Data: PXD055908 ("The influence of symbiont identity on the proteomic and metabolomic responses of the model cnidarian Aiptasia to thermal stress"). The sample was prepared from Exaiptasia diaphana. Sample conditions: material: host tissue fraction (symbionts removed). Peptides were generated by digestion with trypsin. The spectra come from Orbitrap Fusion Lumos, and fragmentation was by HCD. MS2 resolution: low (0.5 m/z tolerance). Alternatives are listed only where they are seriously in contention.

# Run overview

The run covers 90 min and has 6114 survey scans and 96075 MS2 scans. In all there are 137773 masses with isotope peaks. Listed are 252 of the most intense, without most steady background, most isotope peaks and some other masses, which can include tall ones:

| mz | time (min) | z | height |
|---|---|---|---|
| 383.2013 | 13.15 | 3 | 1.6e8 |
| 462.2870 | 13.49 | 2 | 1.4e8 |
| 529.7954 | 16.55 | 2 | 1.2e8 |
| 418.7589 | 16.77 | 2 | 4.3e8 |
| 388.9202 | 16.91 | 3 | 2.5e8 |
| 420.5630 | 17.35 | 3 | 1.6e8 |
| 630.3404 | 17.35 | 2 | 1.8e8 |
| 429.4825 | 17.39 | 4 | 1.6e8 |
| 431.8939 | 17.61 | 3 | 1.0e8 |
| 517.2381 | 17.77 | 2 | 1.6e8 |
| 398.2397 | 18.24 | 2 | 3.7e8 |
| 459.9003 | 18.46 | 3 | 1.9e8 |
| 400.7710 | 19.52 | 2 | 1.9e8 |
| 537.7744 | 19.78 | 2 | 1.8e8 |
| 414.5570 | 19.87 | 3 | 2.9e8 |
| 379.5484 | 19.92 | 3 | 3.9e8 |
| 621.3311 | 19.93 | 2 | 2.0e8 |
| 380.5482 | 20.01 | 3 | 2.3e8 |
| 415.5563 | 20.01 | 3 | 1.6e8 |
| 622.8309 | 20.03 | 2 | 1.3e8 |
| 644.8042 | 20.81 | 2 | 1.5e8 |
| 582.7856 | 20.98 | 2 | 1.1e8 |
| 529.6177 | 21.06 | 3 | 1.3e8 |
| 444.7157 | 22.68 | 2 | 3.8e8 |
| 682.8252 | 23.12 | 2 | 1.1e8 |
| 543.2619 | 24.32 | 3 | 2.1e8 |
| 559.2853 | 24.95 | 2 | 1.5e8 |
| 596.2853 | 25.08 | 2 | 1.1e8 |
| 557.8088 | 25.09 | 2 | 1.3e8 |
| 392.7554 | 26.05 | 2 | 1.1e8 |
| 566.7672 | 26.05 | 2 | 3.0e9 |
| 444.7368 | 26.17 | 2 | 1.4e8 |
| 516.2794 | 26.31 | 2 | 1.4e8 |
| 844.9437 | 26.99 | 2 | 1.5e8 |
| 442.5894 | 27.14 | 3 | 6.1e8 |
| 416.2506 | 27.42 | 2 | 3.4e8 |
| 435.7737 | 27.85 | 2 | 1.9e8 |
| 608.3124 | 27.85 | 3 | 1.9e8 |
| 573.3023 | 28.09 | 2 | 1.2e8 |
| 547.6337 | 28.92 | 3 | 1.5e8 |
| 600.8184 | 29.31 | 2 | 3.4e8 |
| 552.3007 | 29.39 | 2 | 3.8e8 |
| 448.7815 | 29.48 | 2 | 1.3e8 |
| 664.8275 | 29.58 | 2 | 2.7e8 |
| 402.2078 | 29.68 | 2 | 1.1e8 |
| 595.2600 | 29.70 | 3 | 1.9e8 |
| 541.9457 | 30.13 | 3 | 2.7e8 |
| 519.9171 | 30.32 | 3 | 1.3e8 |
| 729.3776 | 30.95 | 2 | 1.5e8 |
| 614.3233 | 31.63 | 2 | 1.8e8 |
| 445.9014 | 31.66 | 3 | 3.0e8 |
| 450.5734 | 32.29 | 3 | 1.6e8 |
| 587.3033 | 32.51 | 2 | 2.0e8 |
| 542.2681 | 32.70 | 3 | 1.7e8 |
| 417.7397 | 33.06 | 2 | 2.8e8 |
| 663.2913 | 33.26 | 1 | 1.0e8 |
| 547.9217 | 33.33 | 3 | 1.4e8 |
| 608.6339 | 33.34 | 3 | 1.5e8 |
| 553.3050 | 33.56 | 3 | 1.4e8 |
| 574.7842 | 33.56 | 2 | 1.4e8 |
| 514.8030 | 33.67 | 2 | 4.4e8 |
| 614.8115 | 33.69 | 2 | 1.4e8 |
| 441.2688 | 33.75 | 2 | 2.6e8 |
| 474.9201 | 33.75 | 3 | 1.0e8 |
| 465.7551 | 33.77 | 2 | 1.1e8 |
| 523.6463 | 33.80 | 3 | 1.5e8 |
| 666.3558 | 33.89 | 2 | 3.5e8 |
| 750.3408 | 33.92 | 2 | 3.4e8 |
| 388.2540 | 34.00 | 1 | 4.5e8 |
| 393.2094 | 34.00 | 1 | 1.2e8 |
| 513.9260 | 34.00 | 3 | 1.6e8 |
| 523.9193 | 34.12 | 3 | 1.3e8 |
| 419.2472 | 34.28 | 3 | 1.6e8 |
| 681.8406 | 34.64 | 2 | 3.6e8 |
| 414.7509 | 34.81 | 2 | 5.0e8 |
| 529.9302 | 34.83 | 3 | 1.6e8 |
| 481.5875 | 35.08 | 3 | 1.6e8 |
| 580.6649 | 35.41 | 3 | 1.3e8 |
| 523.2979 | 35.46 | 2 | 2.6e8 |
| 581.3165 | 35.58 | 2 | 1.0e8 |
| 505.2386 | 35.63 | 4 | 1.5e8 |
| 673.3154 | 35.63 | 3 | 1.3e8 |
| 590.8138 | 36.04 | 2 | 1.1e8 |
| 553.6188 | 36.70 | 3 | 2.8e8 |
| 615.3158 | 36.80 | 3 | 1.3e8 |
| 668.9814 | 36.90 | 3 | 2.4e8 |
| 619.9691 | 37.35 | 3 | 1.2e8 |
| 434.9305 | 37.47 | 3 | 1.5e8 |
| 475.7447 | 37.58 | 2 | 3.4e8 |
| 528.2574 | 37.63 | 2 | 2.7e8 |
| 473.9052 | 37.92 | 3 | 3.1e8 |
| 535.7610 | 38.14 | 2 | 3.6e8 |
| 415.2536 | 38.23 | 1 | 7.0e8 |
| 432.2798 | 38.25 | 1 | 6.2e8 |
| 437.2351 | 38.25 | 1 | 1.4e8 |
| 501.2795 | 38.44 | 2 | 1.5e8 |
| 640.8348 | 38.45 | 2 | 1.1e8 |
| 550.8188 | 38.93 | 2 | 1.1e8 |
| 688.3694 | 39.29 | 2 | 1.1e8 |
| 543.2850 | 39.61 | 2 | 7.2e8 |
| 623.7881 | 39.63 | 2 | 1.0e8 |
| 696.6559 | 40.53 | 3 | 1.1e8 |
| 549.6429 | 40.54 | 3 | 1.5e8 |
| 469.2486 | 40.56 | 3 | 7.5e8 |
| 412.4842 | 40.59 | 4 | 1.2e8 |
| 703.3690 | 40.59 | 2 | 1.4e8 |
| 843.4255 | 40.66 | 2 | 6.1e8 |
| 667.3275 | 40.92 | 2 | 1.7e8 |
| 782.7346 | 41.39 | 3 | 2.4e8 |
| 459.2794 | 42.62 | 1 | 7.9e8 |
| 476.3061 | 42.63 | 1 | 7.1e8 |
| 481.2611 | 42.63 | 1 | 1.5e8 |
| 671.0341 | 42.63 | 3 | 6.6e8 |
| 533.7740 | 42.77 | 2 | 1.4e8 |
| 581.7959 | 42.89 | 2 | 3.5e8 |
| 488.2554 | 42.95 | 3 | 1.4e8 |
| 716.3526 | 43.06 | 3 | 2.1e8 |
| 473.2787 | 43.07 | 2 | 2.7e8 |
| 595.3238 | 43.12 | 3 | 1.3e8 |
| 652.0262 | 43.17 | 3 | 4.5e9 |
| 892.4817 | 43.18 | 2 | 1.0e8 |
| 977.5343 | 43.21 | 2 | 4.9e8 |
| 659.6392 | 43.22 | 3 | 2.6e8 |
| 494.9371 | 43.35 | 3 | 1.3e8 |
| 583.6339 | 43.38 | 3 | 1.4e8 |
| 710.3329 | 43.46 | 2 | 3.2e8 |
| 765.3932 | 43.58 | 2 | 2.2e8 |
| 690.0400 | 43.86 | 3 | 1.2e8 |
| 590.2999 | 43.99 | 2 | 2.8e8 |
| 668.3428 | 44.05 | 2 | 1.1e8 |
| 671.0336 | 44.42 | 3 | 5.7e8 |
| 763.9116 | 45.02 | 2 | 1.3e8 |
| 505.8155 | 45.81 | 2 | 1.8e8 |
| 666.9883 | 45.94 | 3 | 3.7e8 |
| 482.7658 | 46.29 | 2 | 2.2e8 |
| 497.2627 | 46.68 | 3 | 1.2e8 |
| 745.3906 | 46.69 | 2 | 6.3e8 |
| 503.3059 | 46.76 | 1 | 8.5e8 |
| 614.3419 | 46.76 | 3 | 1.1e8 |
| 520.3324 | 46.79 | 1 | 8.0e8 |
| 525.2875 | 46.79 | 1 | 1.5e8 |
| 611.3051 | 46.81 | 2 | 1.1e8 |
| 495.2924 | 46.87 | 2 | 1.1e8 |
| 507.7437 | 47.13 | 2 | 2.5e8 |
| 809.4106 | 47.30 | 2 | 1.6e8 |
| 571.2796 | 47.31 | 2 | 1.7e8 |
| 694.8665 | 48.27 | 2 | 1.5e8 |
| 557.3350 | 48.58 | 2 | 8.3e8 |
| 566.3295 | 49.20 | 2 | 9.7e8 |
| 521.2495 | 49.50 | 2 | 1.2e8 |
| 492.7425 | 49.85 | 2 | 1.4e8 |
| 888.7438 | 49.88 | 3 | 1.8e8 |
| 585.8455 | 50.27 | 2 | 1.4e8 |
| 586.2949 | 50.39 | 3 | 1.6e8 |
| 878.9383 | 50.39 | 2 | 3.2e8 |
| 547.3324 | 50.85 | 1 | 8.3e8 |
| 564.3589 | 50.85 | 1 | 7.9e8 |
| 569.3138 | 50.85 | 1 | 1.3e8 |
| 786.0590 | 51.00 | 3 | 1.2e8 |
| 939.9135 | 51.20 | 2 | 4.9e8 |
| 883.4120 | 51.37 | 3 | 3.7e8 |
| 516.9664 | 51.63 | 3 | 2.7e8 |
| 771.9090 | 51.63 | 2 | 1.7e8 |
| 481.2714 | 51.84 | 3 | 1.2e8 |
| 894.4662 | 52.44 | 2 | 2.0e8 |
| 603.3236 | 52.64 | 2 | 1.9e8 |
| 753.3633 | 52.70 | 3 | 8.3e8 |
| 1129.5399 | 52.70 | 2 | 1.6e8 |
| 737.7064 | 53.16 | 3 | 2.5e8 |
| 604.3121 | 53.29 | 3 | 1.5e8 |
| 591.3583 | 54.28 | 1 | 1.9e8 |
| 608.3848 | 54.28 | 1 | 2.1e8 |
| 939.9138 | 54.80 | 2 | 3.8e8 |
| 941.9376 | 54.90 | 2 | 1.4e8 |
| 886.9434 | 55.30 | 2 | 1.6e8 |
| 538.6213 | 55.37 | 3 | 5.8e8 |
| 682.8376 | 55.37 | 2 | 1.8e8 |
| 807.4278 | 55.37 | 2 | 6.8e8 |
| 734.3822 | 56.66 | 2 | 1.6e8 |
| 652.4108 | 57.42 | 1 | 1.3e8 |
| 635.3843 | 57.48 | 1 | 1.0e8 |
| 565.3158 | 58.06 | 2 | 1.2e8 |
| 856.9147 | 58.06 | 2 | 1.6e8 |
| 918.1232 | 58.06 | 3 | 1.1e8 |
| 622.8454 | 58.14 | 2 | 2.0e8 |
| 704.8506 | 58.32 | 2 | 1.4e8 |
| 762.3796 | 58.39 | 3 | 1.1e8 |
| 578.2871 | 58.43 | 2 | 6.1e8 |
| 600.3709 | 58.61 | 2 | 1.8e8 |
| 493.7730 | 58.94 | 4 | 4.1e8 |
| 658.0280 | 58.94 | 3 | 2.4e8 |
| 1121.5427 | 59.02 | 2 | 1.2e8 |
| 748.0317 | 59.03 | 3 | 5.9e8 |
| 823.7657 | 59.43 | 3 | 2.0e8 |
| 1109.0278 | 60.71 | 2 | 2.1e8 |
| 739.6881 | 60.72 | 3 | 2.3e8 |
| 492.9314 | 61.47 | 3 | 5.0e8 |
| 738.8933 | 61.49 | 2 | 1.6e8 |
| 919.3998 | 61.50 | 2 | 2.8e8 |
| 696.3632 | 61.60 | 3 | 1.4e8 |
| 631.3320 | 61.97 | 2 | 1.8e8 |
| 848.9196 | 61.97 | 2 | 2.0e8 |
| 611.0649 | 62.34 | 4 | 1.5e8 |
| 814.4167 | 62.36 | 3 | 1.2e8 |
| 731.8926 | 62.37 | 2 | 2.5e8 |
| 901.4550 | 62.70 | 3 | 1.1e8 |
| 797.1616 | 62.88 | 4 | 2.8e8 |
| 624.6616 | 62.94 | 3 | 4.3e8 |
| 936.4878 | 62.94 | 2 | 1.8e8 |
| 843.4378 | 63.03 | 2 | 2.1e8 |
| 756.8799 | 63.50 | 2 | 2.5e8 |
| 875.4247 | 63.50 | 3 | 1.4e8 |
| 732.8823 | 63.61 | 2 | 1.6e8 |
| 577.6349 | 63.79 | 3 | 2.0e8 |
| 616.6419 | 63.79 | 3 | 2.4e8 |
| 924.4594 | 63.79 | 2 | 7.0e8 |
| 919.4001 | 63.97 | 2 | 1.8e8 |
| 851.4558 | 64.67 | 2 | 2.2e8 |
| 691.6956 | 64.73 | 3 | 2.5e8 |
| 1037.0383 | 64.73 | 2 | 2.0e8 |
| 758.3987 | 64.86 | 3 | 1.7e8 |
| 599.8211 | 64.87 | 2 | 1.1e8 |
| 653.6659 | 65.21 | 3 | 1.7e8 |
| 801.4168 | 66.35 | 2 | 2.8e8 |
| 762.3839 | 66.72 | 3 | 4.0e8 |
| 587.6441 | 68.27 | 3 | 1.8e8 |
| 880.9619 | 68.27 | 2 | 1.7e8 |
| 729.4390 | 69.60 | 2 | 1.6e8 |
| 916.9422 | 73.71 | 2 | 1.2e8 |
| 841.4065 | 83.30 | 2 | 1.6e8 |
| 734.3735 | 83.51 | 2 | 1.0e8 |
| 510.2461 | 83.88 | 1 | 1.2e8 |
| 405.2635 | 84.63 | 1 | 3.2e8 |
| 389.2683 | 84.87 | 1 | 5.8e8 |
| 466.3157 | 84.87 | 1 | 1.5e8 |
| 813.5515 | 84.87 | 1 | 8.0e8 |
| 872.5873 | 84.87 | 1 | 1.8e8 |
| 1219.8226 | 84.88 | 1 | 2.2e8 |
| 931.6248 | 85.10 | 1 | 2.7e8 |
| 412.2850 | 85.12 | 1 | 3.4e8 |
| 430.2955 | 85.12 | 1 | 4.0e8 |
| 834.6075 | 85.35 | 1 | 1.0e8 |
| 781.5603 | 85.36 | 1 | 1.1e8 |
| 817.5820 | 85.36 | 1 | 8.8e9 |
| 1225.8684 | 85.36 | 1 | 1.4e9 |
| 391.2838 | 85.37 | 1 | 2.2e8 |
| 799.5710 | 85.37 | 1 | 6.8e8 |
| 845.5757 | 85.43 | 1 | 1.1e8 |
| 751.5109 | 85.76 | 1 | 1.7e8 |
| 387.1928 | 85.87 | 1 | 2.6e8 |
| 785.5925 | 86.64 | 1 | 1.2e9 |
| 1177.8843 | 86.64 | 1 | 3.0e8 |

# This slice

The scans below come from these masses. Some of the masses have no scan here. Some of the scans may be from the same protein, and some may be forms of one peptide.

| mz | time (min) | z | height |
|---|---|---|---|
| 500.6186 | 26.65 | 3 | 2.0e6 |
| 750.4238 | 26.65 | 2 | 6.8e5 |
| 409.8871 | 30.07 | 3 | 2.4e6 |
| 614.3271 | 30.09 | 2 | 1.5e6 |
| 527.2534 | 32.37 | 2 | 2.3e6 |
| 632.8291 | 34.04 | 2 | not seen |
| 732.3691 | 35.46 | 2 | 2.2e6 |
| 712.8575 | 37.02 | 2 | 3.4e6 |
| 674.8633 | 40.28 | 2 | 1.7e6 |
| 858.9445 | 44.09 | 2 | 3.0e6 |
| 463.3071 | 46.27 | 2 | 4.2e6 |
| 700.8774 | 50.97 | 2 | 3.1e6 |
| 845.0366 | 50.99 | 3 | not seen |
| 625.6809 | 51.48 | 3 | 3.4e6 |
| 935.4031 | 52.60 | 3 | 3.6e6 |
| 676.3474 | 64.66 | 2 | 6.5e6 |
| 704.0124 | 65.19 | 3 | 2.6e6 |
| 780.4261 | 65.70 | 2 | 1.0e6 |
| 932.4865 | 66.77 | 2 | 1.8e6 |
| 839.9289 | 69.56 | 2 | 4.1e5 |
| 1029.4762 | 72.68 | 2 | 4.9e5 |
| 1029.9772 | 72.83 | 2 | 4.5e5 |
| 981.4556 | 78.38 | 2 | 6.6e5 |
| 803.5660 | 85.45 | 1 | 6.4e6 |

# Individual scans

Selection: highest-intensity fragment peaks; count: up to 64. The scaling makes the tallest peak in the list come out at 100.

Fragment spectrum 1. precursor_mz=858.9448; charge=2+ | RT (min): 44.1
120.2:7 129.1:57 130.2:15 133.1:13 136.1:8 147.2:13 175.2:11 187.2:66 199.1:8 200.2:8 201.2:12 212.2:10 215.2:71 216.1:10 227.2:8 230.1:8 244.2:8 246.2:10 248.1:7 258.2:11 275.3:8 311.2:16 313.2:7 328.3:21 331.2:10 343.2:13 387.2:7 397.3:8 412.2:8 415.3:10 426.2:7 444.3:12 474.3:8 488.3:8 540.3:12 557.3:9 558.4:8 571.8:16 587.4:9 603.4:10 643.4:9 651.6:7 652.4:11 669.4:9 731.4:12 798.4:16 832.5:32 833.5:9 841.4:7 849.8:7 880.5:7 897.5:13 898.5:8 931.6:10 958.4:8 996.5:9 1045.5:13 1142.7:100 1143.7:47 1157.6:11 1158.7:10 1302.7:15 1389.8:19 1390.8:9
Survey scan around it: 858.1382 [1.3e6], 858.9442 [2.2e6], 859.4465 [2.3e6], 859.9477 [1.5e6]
Peptide: TLLSC(+57.02)PNVTQEEVVK
P(correct): 0.99
From: ADP-ribosylhydrolase ARH3 (A0A913Y3T6)
Assigned peaks:
1142.7  y10
215.2  b2
187.2  a2
129.1  y1-H2O
1143.7  y10 iso1
832.5  y7
328.3  b3
1389.8  y12
571.8  y10++
311.2  b3-NH3
1302.7  y11
1045.5  y9
147.2  y1
731.4  y6
603.4  y5
931.6  y8
415.3  b4
246.2  y2
557.3  b5-H2O
833.5  y7 iso1
1390.8  y12 iso1
397.3  b4-H2O
474.3  y4
387.2  a4

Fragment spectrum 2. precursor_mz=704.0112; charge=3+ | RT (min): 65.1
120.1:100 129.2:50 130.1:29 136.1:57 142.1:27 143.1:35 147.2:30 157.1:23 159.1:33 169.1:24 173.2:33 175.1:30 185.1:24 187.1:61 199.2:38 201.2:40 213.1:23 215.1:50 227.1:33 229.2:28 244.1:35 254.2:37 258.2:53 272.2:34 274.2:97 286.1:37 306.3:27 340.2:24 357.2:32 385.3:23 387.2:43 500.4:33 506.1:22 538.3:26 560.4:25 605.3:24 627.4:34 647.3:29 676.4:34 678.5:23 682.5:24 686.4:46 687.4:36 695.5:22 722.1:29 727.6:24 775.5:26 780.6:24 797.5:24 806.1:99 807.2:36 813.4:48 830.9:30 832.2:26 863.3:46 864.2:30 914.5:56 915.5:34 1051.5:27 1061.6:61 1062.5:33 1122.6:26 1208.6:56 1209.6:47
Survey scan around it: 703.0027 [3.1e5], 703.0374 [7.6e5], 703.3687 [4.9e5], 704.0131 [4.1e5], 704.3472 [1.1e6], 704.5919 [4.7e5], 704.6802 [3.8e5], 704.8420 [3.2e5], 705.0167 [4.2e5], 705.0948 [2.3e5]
Peptide: ITGLDPASFFFTGEHTDVR
P(correct): 0.99
From: PLAT domain-containing protein (A0A913YK19)
Assigned peaks:
120.1  immonium F
806.1  y14++
274.2  y2
187.1  a2
1061.6  y9
914.5  y8
1208.6  y10
215.1  b2
813.4  y7
1209.6  y10 iso1
863.3  y15++
254.2  b3-H2O
244.1  a3
272.2  b3
915.5  y8 iso1
627.4  y5
1062.5  y9 iso1
500.4  b5
175.1  y1
722.1  y12++
678.5  y11++
157.1  y1-H2O
385.3  b4

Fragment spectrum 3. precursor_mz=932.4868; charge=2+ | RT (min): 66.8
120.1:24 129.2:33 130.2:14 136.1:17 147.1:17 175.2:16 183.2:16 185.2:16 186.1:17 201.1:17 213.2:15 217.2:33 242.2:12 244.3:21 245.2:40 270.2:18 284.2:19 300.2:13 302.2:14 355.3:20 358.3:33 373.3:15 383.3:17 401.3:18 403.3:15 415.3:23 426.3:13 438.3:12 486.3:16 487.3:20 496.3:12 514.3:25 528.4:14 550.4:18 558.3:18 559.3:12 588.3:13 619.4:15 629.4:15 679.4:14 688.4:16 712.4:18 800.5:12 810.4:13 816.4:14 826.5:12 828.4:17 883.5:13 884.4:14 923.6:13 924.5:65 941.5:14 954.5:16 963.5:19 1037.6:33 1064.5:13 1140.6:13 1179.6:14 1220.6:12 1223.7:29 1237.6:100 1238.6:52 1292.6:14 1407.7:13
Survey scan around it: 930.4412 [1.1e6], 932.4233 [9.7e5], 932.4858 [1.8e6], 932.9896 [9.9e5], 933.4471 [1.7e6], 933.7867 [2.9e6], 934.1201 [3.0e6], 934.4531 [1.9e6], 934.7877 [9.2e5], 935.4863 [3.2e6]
Peptide: MILVGLPGEAGFEFQQK
P(correct): 0.99
From: Opine dehydrogenase domain-containing protein (A0A913XNV1)
Assigned peaks:
1237.6  y11
1238.6  y11 iso1
245.2  b2
129.2  y1-H2O
358.3  b3
217.2  a2
514.3  b5
120.1  immonium F
963.5  b10-H2O
550.4  y4
147.1  y1
486.3  a5
954.5  y8
619.4  y11++
403.3  y3
679.4  y5
923.6  precursor-H2O++
1407.7  y13
1140.6  y10
883.5  y7
810.4  y15++
826.5  y6
496.3  b5-H2O
1220.6  y11-NH3

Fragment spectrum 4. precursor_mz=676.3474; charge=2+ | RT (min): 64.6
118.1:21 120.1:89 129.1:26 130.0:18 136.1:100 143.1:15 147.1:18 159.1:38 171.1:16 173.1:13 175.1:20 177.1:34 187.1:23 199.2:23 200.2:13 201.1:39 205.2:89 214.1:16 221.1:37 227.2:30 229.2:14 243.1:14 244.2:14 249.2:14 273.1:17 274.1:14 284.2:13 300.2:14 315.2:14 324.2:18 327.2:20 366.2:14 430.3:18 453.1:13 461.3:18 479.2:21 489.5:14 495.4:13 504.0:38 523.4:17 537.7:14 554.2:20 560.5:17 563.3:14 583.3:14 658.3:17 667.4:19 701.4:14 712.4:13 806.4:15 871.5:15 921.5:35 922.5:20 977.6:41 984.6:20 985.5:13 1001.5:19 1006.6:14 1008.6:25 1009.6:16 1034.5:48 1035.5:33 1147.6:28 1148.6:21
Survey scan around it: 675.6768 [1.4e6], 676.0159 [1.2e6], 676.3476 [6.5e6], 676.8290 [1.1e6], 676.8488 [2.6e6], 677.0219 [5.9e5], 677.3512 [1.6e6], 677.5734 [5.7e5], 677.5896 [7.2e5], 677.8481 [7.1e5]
Peptide: YGFTTVHDLLSV
P(correct): 0.99
From: Opine dehydrogenase domain-containing protein (A0A913XNV1)
Assigned peaks:
120.1  immonium F
205.2  y2
1034.5  b9
221.1  b2
921.5  b8
1035.5  b9 iso1
1147.6  b10
187.1  y2-H2O
118.1  y1
1148.6  b10 iso1
922.5  b8 iso1
984.6  y9
667.4  precursor-H2O++
806.4  b7
300.2  y3-H2O
1006.6  a9
985.5  y9 iso1

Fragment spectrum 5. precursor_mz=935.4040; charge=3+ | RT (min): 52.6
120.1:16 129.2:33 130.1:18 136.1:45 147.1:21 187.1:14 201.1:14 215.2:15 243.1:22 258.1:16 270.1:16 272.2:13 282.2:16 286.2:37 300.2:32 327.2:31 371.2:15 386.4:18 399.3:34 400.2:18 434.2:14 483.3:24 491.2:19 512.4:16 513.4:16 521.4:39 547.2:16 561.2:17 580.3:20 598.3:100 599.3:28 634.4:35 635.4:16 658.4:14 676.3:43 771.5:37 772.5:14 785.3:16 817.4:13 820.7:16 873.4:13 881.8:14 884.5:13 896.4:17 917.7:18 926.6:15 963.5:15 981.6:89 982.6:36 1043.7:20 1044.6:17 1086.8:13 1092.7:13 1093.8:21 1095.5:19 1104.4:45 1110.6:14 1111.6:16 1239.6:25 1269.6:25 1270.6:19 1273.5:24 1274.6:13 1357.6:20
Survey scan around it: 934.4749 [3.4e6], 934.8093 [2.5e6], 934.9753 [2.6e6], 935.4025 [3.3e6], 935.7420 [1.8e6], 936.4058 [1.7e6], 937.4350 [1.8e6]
Peptide: C(+39.99)KGPGDPSNFDDYEEEPLHISGTEK
P(correct): 0.70
From: cAMP-dependent protein kinase (A0A913X295), if the peptide is right
Assigned peaks:
598.3  b6
981.6  y9
1104.4  y19++
136.1  immonium Y
521.4  y5
771.5  y7
982.6  y9 iso1
634.4  y6
129.2  y1-H2O
599.3  b6 iso1
1239.6  y11
1273.5  b12
483.3  b5
147.1  y1
386.4  y7++
896.4  b9
635.4  y6 iso1
120.1  immonium F
1110.6  y10
881.8  y15++
434.2  y4
772.5  y7 iso1
884.5  y8
1274.6  b12 iso1
272.2  b2

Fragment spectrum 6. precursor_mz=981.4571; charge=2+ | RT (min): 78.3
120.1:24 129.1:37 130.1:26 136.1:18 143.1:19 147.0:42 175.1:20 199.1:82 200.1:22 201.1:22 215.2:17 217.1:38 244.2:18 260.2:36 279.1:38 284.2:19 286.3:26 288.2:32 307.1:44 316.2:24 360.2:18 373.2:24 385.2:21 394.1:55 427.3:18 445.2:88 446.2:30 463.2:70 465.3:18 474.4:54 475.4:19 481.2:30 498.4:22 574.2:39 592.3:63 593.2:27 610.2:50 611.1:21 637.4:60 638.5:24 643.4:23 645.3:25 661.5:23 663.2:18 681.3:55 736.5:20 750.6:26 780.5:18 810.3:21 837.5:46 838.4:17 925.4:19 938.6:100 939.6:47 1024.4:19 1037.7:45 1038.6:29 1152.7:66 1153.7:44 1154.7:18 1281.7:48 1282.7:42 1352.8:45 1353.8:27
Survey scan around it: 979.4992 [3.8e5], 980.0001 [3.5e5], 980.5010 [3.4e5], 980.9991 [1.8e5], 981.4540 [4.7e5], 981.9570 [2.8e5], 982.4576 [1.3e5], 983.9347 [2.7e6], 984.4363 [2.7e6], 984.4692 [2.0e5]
Peptide: C(+39.99)YSSEAEDVTSLYTIIK
P(correct): 0.75
From: Opine dehydrogenase domain-containing protein (A0A913XNV1), if the peptide is right
Assigned peaks:
938.6  y8
463.2  b4-H2O
1152.7  y10
592.3  b5-H2O
637.4  y5
681.3  b6
394.1  b3
474.4  y4
610.2  b5
1281.7  y11
939.6  y8 iso1
837.5  y7
1037.7  y9
1352.8  y12
1153.7  y10 iso1
307.1  b2
1282.7  y11 iso1
147.0  y1
279.1  a2
129.1  y1-H2O
260.2  y2
481.2  b4
1038.6  y9 iso1
1353.8  y12 iso1
593.2  b5-H2O iso1
750.6  y6
373.2  y3
638.5  y5 iso1
810.3  b7
611.1  b5 iso1
925.4  b8
475.4  y4 iso1
1024.4  b9
663.2  b6-H2O
136.1  immonium Y
838.4  y7 iso1

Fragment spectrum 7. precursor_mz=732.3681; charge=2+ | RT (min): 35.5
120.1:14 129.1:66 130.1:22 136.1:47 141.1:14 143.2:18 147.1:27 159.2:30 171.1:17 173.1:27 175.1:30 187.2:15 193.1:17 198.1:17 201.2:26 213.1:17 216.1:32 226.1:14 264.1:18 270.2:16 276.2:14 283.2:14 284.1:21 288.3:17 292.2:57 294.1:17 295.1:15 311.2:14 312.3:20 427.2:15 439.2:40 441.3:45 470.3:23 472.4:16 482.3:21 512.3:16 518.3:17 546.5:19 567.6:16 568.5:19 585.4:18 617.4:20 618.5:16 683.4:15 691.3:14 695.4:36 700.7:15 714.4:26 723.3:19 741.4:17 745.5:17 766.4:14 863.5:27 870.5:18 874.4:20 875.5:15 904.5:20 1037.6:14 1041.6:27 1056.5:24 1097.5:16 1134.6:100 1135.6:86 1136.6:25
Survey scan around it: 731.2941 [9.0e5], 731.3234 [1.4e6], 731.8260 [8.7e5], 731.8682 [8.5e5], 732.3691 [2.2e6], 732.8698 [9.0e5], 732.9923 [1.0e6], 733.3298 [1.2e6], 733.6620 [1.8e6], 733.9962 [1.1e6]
Peptide: GASIPYEQAVANSR via the M+1 peak
P(correct): 0.99
From: PLAT domain-containing protein (A0A913YK19)
Assigned peaks:
1134.6  y10
1135.6  y10 iso1
129.1  b2
136.1  immonium Y
216.1  b3
175.1  y1
874.4  y8
617.4  y6
546.5  y5
745.5  y7
198.1  b3-H2O
311.2  b4-H2O
1037.6  y9

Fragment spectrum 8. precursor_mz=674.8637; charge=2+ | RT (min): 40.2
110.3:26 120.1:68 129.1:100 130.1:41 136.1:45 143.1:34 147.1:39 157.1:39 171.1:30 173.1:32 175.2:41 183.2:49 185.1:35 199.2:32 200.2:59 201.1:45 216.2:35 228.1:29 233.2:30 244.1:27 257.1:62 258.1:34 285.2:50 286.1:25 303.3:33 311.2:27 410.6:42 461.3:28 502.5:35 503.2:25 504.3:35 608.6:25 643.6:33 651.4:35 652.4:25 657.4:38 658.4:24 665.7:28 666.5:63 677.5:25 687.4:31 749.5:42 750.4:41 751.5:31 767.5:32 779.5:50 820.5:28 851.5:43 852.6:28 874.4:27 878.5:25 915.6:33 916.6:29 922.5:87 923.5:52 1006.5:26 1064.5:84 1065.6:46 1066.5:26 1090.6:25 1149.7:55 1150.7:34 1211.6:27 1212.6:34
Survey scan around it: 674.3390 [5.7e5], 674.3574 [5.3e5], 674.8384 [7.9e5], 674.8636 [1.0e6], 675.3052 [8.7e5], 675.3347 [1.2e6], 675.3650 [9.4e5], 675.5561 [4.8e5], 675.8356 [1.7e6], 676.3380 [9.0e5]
Peptide: AQGGIATVFSAGAAK
P(correct): 0.99
From: Mucin-like protein (A0A913WT09)
Assigned peaks:
129.1  y1-H2O
922.5  y10
120.1  immonium F
257.1  b3
200.2  b2
1149.7  y13
923.5  y10 iso1
851.5  y9
750.4  y8
147.1  y1
504.3  y6
651.4  y7
1150.7  y13 iso1
665.7  precursor-H2O++
852.6  y9 iso1

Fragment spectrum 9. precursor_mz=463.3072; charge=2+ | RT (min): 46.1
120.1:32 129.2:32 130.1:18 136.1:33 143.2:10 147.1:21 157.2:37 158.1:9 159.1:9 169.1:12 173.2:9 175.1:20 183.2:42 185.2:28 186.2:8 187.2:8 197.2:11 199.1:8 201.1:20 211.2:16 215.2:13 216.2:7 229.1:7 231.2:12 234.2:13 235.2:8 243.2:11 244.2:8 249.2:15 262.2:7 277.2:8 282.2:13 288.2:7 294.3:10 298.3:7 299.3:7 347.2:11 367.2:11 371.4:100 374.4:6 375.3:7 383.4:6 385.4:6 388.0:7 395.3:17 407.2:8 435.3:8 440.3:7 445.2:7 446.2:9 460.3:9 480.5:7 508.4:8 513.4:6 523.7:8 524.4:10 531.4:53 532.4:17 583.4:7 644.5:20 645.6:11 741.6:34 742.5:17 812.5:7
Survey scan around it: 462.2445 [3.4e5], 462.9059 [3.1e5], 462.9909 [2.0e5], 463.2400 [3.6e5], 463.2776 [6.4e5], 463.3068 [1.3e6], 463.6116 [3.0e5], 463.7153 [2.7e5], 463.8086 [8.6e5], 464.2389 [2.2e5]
Peptide: IAPIALLSK
P(correct): 0.99
From: ADP-ribosylhydrolase ARH3 (A0A913Y3T6)
Assigned peaks:
371.4  y7++
531.4  y5
157.2  a2
741.6  y7
129.2  y1-H2O
185.2  b2
147.1  y1
644.5  y6
532.4  y5 iso1
395.3  b4
742.5  y7 iso1
282.2  b3
234.2  y2
347.2  y3
645.6  y6 iso1
460.3  y4
812.5  y8
513.4  y5-H2O

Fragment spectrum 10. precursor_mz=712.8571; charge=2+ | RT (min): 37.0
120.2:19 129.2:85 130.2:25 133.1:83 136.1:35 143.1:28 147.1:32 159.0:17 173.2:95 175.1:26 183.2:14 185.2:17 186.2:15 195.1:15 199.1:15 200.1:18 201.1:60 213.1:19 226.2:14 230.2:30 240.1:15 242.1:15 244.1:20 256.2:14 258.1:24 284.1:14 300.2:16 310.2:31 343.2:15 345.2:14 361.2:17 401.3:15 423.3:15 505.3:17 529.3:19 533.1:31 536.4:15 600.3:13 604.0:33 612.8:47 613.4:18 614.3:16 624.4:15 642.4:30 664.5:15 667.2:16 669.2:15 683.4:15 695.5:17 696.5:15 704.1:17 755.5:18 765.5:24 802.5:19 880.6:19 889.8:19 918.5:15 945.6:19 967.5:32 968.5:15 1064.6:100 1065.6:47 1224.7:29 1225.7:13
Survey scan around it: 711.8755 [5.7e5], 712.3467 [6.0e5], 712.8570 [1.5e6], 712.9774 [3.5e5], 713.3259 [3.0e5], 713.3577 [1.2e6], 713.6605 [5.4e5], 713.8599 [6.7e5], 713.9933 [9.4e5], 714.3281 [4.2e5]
Peptide: TVC(+57.02)PSDTQLLYK
P(correct): 0.99
From: Short-chain collagen C4-like (A0A913YRM9)
Assigned peaks:
1064.6  y9
173.2  a2
129.2  y1-H2O
201.1  b2
612.8  y10++
1065.6  y9 iso1
136.1  immonium Y
604.0  y10-H2O++
967.5  y8
147.1  y1
533.1  y9++
310.2  y2
1224.7  y10
765.5  y6
880.6  y7
704.1  precursor-H2O++
361.2  b3
664.5  y5
536.4  y4
343.2  b3-H2O
423.3  y3
968.5  y8 iso1
183.2  b2-H2O
1225.7  y10 iso1

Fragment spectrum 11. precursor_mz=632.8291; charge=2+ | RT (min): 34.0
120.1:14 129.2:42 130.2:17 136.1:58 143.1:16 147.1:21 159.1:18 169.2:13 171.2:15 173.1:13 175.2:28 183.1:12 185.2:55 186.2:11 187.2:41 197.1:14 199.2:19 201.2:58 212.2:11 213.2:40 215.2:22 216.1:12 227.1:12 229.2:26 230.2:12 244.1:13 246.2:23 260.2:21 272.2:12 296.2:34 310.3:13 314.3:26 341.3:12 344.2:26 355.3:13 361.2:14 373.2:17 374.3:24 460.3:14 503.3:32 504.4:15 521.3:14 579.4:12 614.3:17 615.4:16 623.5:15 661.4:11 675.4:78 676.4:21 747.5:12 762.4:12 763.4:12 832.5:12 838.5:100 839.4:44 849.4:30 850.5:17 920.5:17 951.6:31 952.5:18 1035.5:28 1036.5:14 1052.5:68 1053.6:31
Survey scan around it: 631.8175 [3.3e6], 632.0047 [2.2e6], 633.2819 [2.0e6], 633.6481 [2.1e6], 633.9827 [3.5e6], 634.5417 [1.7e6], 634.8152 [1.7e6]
Peptide: VLTLYGDEAQR
P(correct): 0.99
From: Opine dehydrogenase domain-containing protein (A0A913XNV1)
Assigned peaks:
838.5  y7
675.4  y6
1052.5  y9
136.1  immonium Y
185.2  a2
839.4  y7 iso1
213.2  b2
296.2  b3-H2O
503.3  y4
1053.6  y9 iso1
951.6  y8
175.2  y1
1035.5  y9-NH3
314.3  b3
374.3  y3
676.4  y6 iso1
952.5  y8 iso1
1036.5  y9-NH3 iso1
762.4  b7

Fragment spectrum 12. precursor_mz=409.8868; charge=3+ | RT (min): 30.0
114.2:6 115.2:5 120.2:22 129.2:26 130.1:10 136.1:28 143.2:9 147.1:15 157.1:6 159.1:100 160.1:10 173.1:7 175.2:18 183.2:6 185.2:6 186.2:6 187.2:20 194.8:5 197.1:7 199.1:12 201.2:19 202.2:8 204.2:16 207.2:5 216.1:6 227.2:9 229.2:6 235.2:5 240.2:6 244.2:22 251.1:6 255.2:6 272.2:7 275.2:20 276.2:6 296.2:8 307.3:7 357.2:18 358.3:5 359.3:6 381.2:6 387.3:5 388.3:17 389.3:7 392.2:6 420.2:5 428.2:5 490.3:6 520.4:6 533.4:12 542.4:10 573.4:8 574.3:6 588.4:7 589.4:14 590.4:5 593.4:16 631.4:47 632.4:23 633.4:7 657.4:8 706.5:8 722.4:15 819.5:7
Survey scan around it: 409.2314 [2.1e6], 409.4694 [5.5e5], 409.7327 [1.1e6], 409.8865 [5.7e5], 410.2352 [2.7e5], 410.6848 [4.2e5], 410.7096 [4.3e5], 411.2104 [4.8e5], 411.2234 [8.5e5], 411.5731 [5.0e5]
Peptide: IASHLADFTPR
P(correct): 0.99
From: J domain-containing protein (A0A913XRN2)
Assigned peaks:
244.2  a3
120.2  immonium F
187.2  y3++
175.2  y1
593.4  b6
706.5  y6
819.5  y7
520.4  y4
185.2  b2
428.2  b8++

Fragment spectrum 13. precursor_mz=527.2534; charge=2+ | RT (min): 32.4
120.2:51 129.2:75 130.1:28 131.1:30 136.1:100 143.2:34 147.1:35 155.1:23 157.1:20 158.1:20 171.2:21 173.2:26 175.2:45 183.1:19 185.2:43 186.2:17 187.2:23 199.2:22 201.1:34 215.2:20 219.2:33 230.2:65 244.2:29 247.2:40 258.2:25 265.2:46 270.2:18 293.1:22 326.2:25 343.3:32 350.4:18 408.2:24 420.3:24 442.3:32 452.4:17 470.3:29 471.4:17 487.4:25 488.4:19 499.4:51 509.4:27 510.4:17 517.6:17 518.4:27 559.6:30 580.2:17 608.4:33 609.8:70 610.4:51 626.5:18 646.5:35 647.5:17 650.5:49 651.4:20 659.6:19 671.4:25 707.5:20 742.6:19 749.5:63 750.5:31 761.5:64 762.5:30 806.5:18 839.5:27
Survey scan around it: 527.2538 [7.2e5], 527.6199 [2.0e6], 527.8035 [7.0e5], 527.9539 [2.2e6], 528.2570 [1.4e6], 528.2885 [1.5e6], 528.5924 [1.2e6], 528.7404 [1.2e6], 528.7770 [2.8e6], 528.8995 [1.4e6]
Peptide: YEDFGVPAR
P(correct): 0.99
From: ADP-ribosylhydrolase ARH3 (A0A913Y3T6)
Assigned peaks:
761.5  y7
120.2  immonium F
499.4  y5
265.2  a2
175.2  y1
646.5  y6
343.3  y3
442.3  y4
762.5  y7 iso1
518.4  precursor-H2O++
408.2  b3
293.1  b2
157.1  y1-H2O
647.5  y6 iso1

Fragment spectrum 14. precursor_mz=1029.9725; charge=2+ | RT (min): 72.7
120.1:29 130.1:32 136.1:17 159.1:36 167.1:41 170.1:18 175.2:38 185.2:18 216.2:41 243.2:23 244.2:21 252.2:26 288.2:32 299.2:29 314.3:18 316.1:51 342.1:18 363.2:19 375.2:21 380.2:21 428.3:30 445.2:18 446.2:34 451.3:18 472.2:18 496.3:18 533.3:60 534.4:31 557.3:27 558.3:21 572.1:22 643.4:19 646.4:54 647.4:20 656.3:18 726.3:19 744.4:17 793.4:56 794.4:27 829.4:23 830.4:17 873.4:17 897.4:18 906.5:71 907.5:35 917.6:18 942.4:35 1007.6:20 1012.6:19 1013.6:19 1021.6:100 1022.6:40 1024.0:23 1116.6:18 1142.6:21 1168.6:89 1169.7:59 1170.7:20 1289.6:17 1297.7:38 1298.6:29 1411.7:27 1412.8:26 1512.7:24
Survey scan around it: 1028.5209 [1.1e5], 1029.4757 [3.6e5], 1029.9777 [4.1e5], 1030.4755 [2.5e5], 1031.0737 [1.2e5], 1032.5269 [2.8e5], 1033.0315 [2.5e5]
Peptide: WEETTNEFDLFLSAAER via the M+1 peak
P(correct): 0.98
From: Calponin-homology (CH) domain-containing protein (A0A913XYH0)
Assigned peaks:
1021.6  y9
1168.6  y10
906.5  y8
533.3  y5
1169.7  y10 iso1
793.4  y7
646.4  y6
316.1  b2
1022.6  y9 iso1
1297.7  y11
175.2  y1
907.5  y8 iso1
446.2  y4
288.2  a2
428.3  y4-H2O
120.1  immonium F
1298.6  y11 iso1
794.4  y7 iso1
1411.7  y12
1412.8  y12 iso1
1512.7  y13
375.2  y3
445.2  b3
873.4  b7-NH3
744.4  b6-NH3

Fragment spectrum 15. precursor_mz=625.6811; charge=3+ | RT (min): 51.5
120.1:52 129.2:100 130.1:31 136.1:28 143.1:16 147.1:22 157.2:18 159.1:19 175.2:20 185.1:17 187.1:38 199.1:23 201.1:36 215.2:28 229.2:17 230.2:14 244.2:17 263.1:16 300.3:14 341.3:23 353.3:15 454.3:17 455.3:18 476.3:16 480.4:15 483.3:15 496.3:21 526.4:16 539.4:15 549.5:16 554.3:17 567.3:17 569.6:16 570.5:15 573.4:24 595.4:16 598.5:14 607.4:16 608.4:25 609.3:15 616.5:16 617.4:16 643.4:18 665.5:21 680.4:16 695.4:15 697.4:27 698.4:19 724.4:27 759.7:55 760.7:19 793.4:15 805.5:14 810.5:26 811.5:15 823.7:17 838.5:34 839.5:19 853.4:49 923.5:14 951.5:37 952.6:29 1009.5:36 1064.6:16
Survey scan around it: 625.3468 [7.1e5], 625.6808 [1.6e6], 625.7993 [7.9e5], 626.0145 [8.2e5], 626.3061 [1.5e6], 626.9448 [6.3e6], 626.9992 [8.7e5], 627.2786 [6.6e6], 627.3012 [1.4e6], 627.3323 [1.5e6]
Peptide: DLKPENLLIDDKGYLK via the M+1 peak
P(correct): 0.99
From: cAMP-dependent protein kinase (A0A913X295)
Assigned peaks:
129.2  y1-H2O
759.7  y13++
951.5  y8
201.1  a2
838.5  y7
952.6  y8 iso1
136.1  immonium Y
697.4  b6
810.5  b7
608.4  y5
147.1  y1
839.5  y7 iso1
823.7  y14++
567.3  b10-H2O++
454.3  b4
229.2  b2
680.4  b6-NH3
1064.6  y9
476.3  y8++
480.4  y4
811.5  b7 iso1
923.5  b8

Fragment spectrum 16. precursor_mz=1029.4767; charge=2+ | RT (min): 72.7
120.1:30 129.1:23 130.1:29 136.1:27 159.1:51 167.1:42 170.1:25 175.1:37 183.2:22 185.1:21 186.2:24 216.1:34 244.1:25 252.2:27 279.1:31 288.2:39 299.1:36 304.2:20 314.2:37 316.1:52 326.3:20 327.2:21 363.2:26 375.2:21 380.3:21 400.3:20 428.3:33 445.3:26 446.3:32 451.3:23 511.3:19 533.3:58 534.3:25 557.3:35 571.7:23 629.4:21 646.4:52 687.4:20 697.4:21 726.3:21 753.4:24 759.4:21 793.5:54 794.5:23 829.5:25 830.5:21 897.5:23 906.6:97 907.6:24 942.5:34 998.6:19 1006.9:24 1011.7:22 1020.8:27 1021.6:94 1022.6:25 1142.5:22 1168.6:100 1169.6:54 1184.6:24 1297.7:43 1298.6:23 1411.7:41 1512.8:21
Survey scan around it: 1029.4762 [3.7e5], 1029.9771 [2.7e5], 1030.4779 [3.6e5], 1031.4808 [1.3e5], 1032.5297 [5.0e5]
Peptide: WEETTNEFDLFLSAAER
P(correct): 0.99
From: Calponin-homology (CH) domain-containing protein (A0A913XYH0)
Assigned peaks:
1168.6  y10
906.6  y8
1021.6  y9
533.3  y5
793.5  y7
1169.6  y10 iso1
646.4  y6
316.1  b2
1297.7  y11
1411.7  y12
288.2  a2
175.1  y1
428.3  y4-H2O
446.3  y4
120.1  immonium F
1020.8  precursor-H2O++
445.3  b3
1022.6  y9 iso1
534.3  y5 iso1
907.6  y8 iso1
794.5  y7 iso1
1298.6  y11 iso1
629.4  y6-NH3 or b5-H2O
697.4  y12-H2O++
375.2  y3
1512.8  y13
304.2  y2
511.3  y9++

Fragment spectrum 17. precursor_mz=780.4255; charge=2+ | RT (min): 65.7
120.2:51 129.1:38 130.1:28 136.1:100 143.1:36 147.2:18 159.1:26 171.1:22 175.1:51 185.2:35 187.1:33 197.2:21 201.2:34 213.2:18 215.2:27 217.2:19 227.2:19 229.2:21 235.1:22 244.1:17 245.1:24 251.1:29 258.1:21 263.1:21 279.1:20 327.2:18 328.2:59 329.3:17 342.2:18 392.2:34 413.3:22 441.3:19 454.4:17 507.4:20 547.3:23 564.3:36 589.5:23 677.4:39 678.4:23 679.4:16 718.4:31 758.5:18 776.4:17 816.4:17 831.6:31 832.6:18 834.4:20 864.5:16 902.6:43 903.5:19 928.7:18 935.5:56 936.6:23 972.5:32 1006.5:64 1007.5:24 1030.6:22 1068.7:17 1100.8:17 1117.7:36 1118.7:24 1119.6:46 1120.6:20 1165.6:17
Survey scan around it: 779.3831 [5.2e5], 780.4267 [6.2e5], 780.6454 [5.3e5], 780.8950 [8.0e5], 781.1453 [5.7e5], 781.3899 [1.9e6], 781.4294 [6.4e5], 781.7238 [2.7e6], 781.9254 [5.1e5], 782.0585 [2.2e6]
Peptide: LVDILATTADIVC(+57.02)R
P(correct): 0.99
From: Adenylosuccinate synthetase (A0A913YPJ5)
Assigned peaks:
1006.5  y9
328.2  b3
935.5  y8
175.1  y1
1119.6  y10
185.2  a2
1007.5  y9 iso1
547.3  y4
936.6  y8 iso1
413.3  a4
834.4  y7
1120.6  y10 iso1
441.3  b4
213.2  b2
816.4  y7-H2O

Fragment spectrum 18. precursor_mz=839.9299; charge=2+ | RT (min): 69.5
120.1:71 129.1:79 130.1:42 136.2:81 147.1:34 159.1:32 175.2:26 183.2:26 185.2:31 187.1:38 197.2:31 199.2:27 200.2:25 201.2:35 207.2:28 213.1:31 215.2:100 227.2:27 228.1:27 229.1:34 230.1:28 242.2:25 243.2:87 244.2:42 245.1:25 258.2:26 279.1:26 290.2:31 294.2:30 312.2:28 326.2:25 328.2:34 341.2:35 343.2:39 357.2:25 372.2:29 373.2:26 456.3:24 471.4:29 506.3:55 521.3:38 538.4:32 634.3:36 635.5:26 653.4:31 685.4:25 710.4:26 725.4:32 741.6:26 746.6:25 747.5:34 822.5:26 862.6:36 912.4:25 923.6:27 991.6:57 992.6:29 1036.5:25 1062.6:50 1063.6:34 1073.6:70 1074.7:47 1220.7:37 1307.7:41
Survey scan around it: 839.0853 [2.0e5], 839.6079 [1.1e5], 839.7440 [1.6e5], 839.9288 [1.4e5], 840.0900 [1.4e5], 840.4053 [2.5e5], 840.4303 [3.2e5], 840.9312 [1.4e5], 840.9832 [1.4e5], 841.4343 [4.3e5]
Peptide: LEESGTAEDILNIFK
P(correct): 0.99
From: MI domain-containing protein (A0A913XND8)
Assigned peaks:
215.2  a2
243.2  b2
129.1  y1-H2O
120.1  immonium F
991.6  y8
1062.6  y9
1307.7  y12
521.3  y4
1220.7  y11
862.6  y7
634.3  y5
1063.6  y9 iso1
747.5  y6
147.1  y1
294.2  y2
992.6  y8 iso1
372.2  b3

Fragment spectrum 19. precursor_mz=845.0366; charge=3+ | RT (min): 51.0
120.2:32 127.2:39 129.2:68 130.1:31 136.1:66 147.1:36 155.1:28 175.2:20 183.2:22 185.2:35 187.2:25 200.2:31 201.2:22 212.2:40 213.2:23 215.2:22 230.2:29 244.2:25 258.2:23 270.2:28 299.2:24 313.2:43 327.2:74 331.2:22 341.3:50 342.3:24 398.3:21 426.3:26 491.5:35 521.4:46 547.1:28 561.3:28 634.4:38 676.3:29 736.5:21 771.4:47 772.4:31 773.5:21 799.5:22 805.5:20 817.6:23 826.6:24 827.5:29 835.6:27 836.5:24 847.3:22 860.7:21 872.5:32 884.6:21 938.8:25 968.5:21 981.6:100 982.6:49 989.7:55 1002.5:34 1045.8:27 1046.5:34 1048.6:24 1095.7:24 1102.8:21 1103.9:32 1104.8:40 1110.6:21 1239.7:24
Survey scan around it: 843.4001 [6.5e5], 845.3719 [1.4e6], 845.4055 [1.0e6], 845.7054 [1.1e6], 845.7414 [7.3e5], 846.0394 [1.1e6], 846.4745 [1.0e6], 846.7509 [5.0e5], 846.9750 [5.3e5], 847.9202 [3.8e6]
Peptide: GPGDPSNFDDYEEEPLHISGTEK
P(correct): 0.99
From: cAMP-dependent protein kinase (A0A913X295)
Assigned peaks:
981.6  y9
327.2  b4
129.2  y1-H2O
136.1  immonium Y
982.6  y9 iso1
771.4  y7
521.4  y5
212.2  b3
127.2  a2
634.4  y6
147.1  y1
491.5  y9++
1002.5  b10
1103.9  y19++
120.2  immonium F
155.1  b2
1239.7  y11
299.2  a4
258.2  y2-H2O
1110.6  y10
884.6  y8
736.5  y19+++

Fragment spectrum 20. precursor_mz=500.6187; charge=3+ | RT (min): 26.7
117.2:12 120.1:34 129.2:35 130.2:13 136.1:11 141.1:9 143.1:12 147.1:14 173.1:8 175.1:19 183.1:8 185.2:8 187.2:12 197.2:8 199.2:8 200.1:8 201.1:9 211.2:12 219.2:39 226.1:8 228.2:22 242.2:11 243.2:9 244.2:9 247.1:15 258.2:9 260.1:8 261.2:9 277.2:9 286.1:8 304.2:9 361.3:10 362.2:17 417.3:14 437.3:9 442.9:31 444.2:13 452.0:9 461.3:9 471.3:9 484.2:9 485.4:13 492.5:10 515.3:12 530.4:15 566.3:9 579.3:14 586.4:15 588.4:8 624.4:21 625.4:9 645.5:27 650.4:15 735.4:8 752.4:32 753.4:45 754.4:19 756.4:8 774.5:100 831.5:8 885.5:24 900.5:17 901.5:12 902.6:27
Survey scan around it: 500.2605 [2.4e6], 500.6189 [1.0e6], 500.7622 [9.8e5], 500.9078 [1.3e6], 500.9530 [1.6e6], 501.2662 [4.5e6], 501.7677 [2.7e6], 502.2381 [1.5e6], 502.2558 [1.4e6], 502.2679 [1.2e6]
Peptide: LKQDIADQQVTLK
P(correct): 0.99
From: Calponin-homology (CH) domain-containing protein (A0A913XYH0)
Assigned peaks:
129.2  y1-H2O
442.9  y8-H2O++
902.6  y8
147.1  y1
485.4  b4
242.2  b2
361.3  y3
452.0  y8++
831.5  y7
756.4  a7
588.4  y5
260.1  y2

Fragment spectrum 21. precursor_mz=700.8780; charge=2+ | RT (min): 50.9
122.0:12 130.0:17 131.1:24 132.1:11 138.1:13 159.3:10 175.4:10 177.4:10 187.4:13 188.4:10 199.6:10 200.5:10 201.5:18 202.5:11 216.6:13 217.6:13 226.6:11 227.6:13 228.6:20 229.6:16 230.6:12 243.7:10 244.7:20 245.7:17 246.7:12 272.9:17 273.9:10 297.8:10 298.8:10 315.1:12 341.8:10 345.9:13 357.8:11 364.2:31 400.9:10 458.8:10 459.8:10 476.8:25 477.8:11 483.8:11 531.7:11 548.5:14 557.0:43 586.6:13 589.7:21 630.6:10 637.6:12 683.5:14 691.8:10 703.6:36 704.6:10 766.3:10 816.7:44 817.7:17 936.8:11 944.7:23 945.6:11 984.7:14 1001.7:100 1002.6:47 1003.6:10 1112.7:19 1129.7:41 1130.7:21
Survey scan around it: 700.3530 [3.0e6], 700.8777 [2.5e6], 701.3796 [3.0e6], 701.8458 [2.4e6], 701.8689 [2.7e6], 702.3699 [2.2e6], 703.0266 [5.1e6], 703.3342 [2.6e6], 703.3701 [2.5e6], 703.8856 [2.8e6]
Peptide: DGVQGQLNLLTSR
P(correct): 0.99
From: Calponin-homology (CH) domain-containing protein (A0A913XYH0)
Assigned peaks:
1001.7  y9
1002.6  y9 iso1
816.7  y7
1129.7  y10
703.6  y6
944.7  y8
1130.7  y10 iso1
589.7  y5
817.7  y7 iso1
945.6  y8 iso1
704.6  y6 iso1
175.4  y1

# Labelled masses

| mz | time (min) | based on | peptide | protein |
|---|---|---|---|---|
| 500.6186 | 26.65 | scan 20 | LKQDIADQQVTLK | Calponin-homology (CH) domain-containing protein (A0A913XYH0) |
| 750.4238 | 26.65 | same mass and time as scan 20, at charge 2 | LKQDIADQQVTLK | Calponin-homology (CH) domain-containing protein (A0A913XYH0) |
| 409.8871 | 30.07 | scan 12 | IASHLADFTPR | J domain-containing protein (A0A913XRN2) |
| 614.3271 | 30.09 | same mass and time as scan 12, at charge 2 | IASHLADFTPR | J domain-containing protein (A0A913XRN2) |
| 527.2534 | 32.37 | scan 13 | YEDFGVPAR | ADP-ribosylhydrolase ARH3 (A0A913Y3T6) |
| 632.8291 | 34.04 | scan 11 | VLTLYGDEAQR | Opine dehydrogenase domain-containing protein (A0A913XNV1) |
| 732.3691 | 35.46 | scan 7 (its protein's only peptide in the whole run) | GASIPYEQAVANSR via the M+1 peak | PLAT domain-containing protein (A0A913YK19) (rests on one peptide) |
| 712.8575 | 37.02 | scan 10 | TVC(+57.02)PSDTQLLYK | Short-chain collagen C4-like (A0A913YRM9) |
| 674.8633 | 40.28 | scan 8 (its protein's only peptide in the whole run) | AQGGIATVFSAGAAK | Mucin-like protein (A0A913WT09) (rests on one peptide) |
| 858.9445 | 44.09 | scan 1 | TLLSC(+57.02)PNVTQEEVVK | ADP-ribosylhydrolase ARH3 (A0A913Y3T6) |
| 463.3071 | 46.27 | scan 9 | IAPIALLSK | ADP-ribosylhydrolase ARH3 (A0A913Y3T6) |
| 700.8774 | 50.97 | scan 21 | DGVQGQLNLLTSR | Calponin-homology (CH) domain-containing protein (A0A913XYH0) |
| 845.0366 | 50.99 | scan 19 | GPGDPSNFDDYEEEPLHISGTEK | cAMP-dependent protein kinase (A0A913X295) |
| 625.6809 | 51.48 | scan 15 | DLKPENLLIDDKGYLK via the M+1 peak | cAMP-dependent protein kinase (A0A913X295) |
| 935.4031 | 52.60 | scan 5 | C(+39.99)KGPGDPSNFDDYEEEPLHISGTEK (uncertain) | cAMP-dependent protein kinase (A0A913X295), if the peptide is right |
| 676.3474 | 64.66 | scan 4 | YGFTTVHDLLSV | Opine dehydrogenase domain-containing protein (A0A913XNV1) |
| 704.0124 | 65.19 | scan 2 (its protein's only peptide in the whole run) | ITGLDPASFFFTGEHTDVR | PLAT domain-containing protein (A0A913YK19) (rests on one peptide) |
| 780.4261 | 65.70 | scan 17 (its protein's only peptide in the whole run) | LVDILATTADIVC(+57.02)R | Adenylosuccinate synthetase (A0A913YPJ5) (rests on one peptide) |
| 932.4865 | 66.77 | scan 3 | MILVGLPGEAGFEFQQK | Opine dehydrogenase domain-containing protein (A0A913XNV1) |
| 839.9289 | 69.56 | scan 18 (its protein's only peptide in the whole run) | LEESGTAEDILNIFK | MI domain-containing protein (A0A913XND8) (rests on one peptide) |
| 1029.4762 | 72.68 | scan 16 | WEETTNEFDLFLSAAER | Calponin-homology (CH) domain-containing protein (A0A913XYH0) |
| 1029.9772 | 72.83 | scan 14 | WEETTNEFDLFLSAAER via the M+1 peak | Calponin-homology (CH) domain-containing protein (A0A913XYH0) |
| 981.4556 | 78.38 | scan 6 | C(+39.99)YSSEAEDVTSLYTIIK (uncertain) | Opine dehydrogenase domain-containing protein (A0A913XNV1), if the peptide is right |
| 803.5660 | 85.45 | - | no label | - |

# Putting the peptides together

- Scans 1, 9 and 13: 3 peptides of ADP-ribosylhydrolase ARH3 (A0A913Y3T6). These scans cover residues 107-115, 132-140 and 227-241 of its 329 residues.
- Scans 2 and 7: 2 peptides of PLAT domain-containing protein (A0A913YK19). These scans cover residues 126-139 and 192-210 of its 460 residues.
- Scans 3, 4 and 11: 3 peptides of Opine dehydrogenase domain-containing protein (A0A913XNV1). These scans cover residues 36-46, 115-131 and 394-405 of its 405 residues. Scan 6 may belong here too.
- Scans 14, 16, 20 and 21: 3 peptides of Calponin-homology (CH) domain-containing protein (A0A913XYH0). These scans cover residues 2873-2885, 3576-3588 and 3621-3637 of its 4075 residues.
- Scans 15 and 19: 2 peptides of cAMP-dependent protein kinase (A0A913X295). These scans cover residues 166-181 and 321-343 of its 351 residues. Scan 5 may belong here too.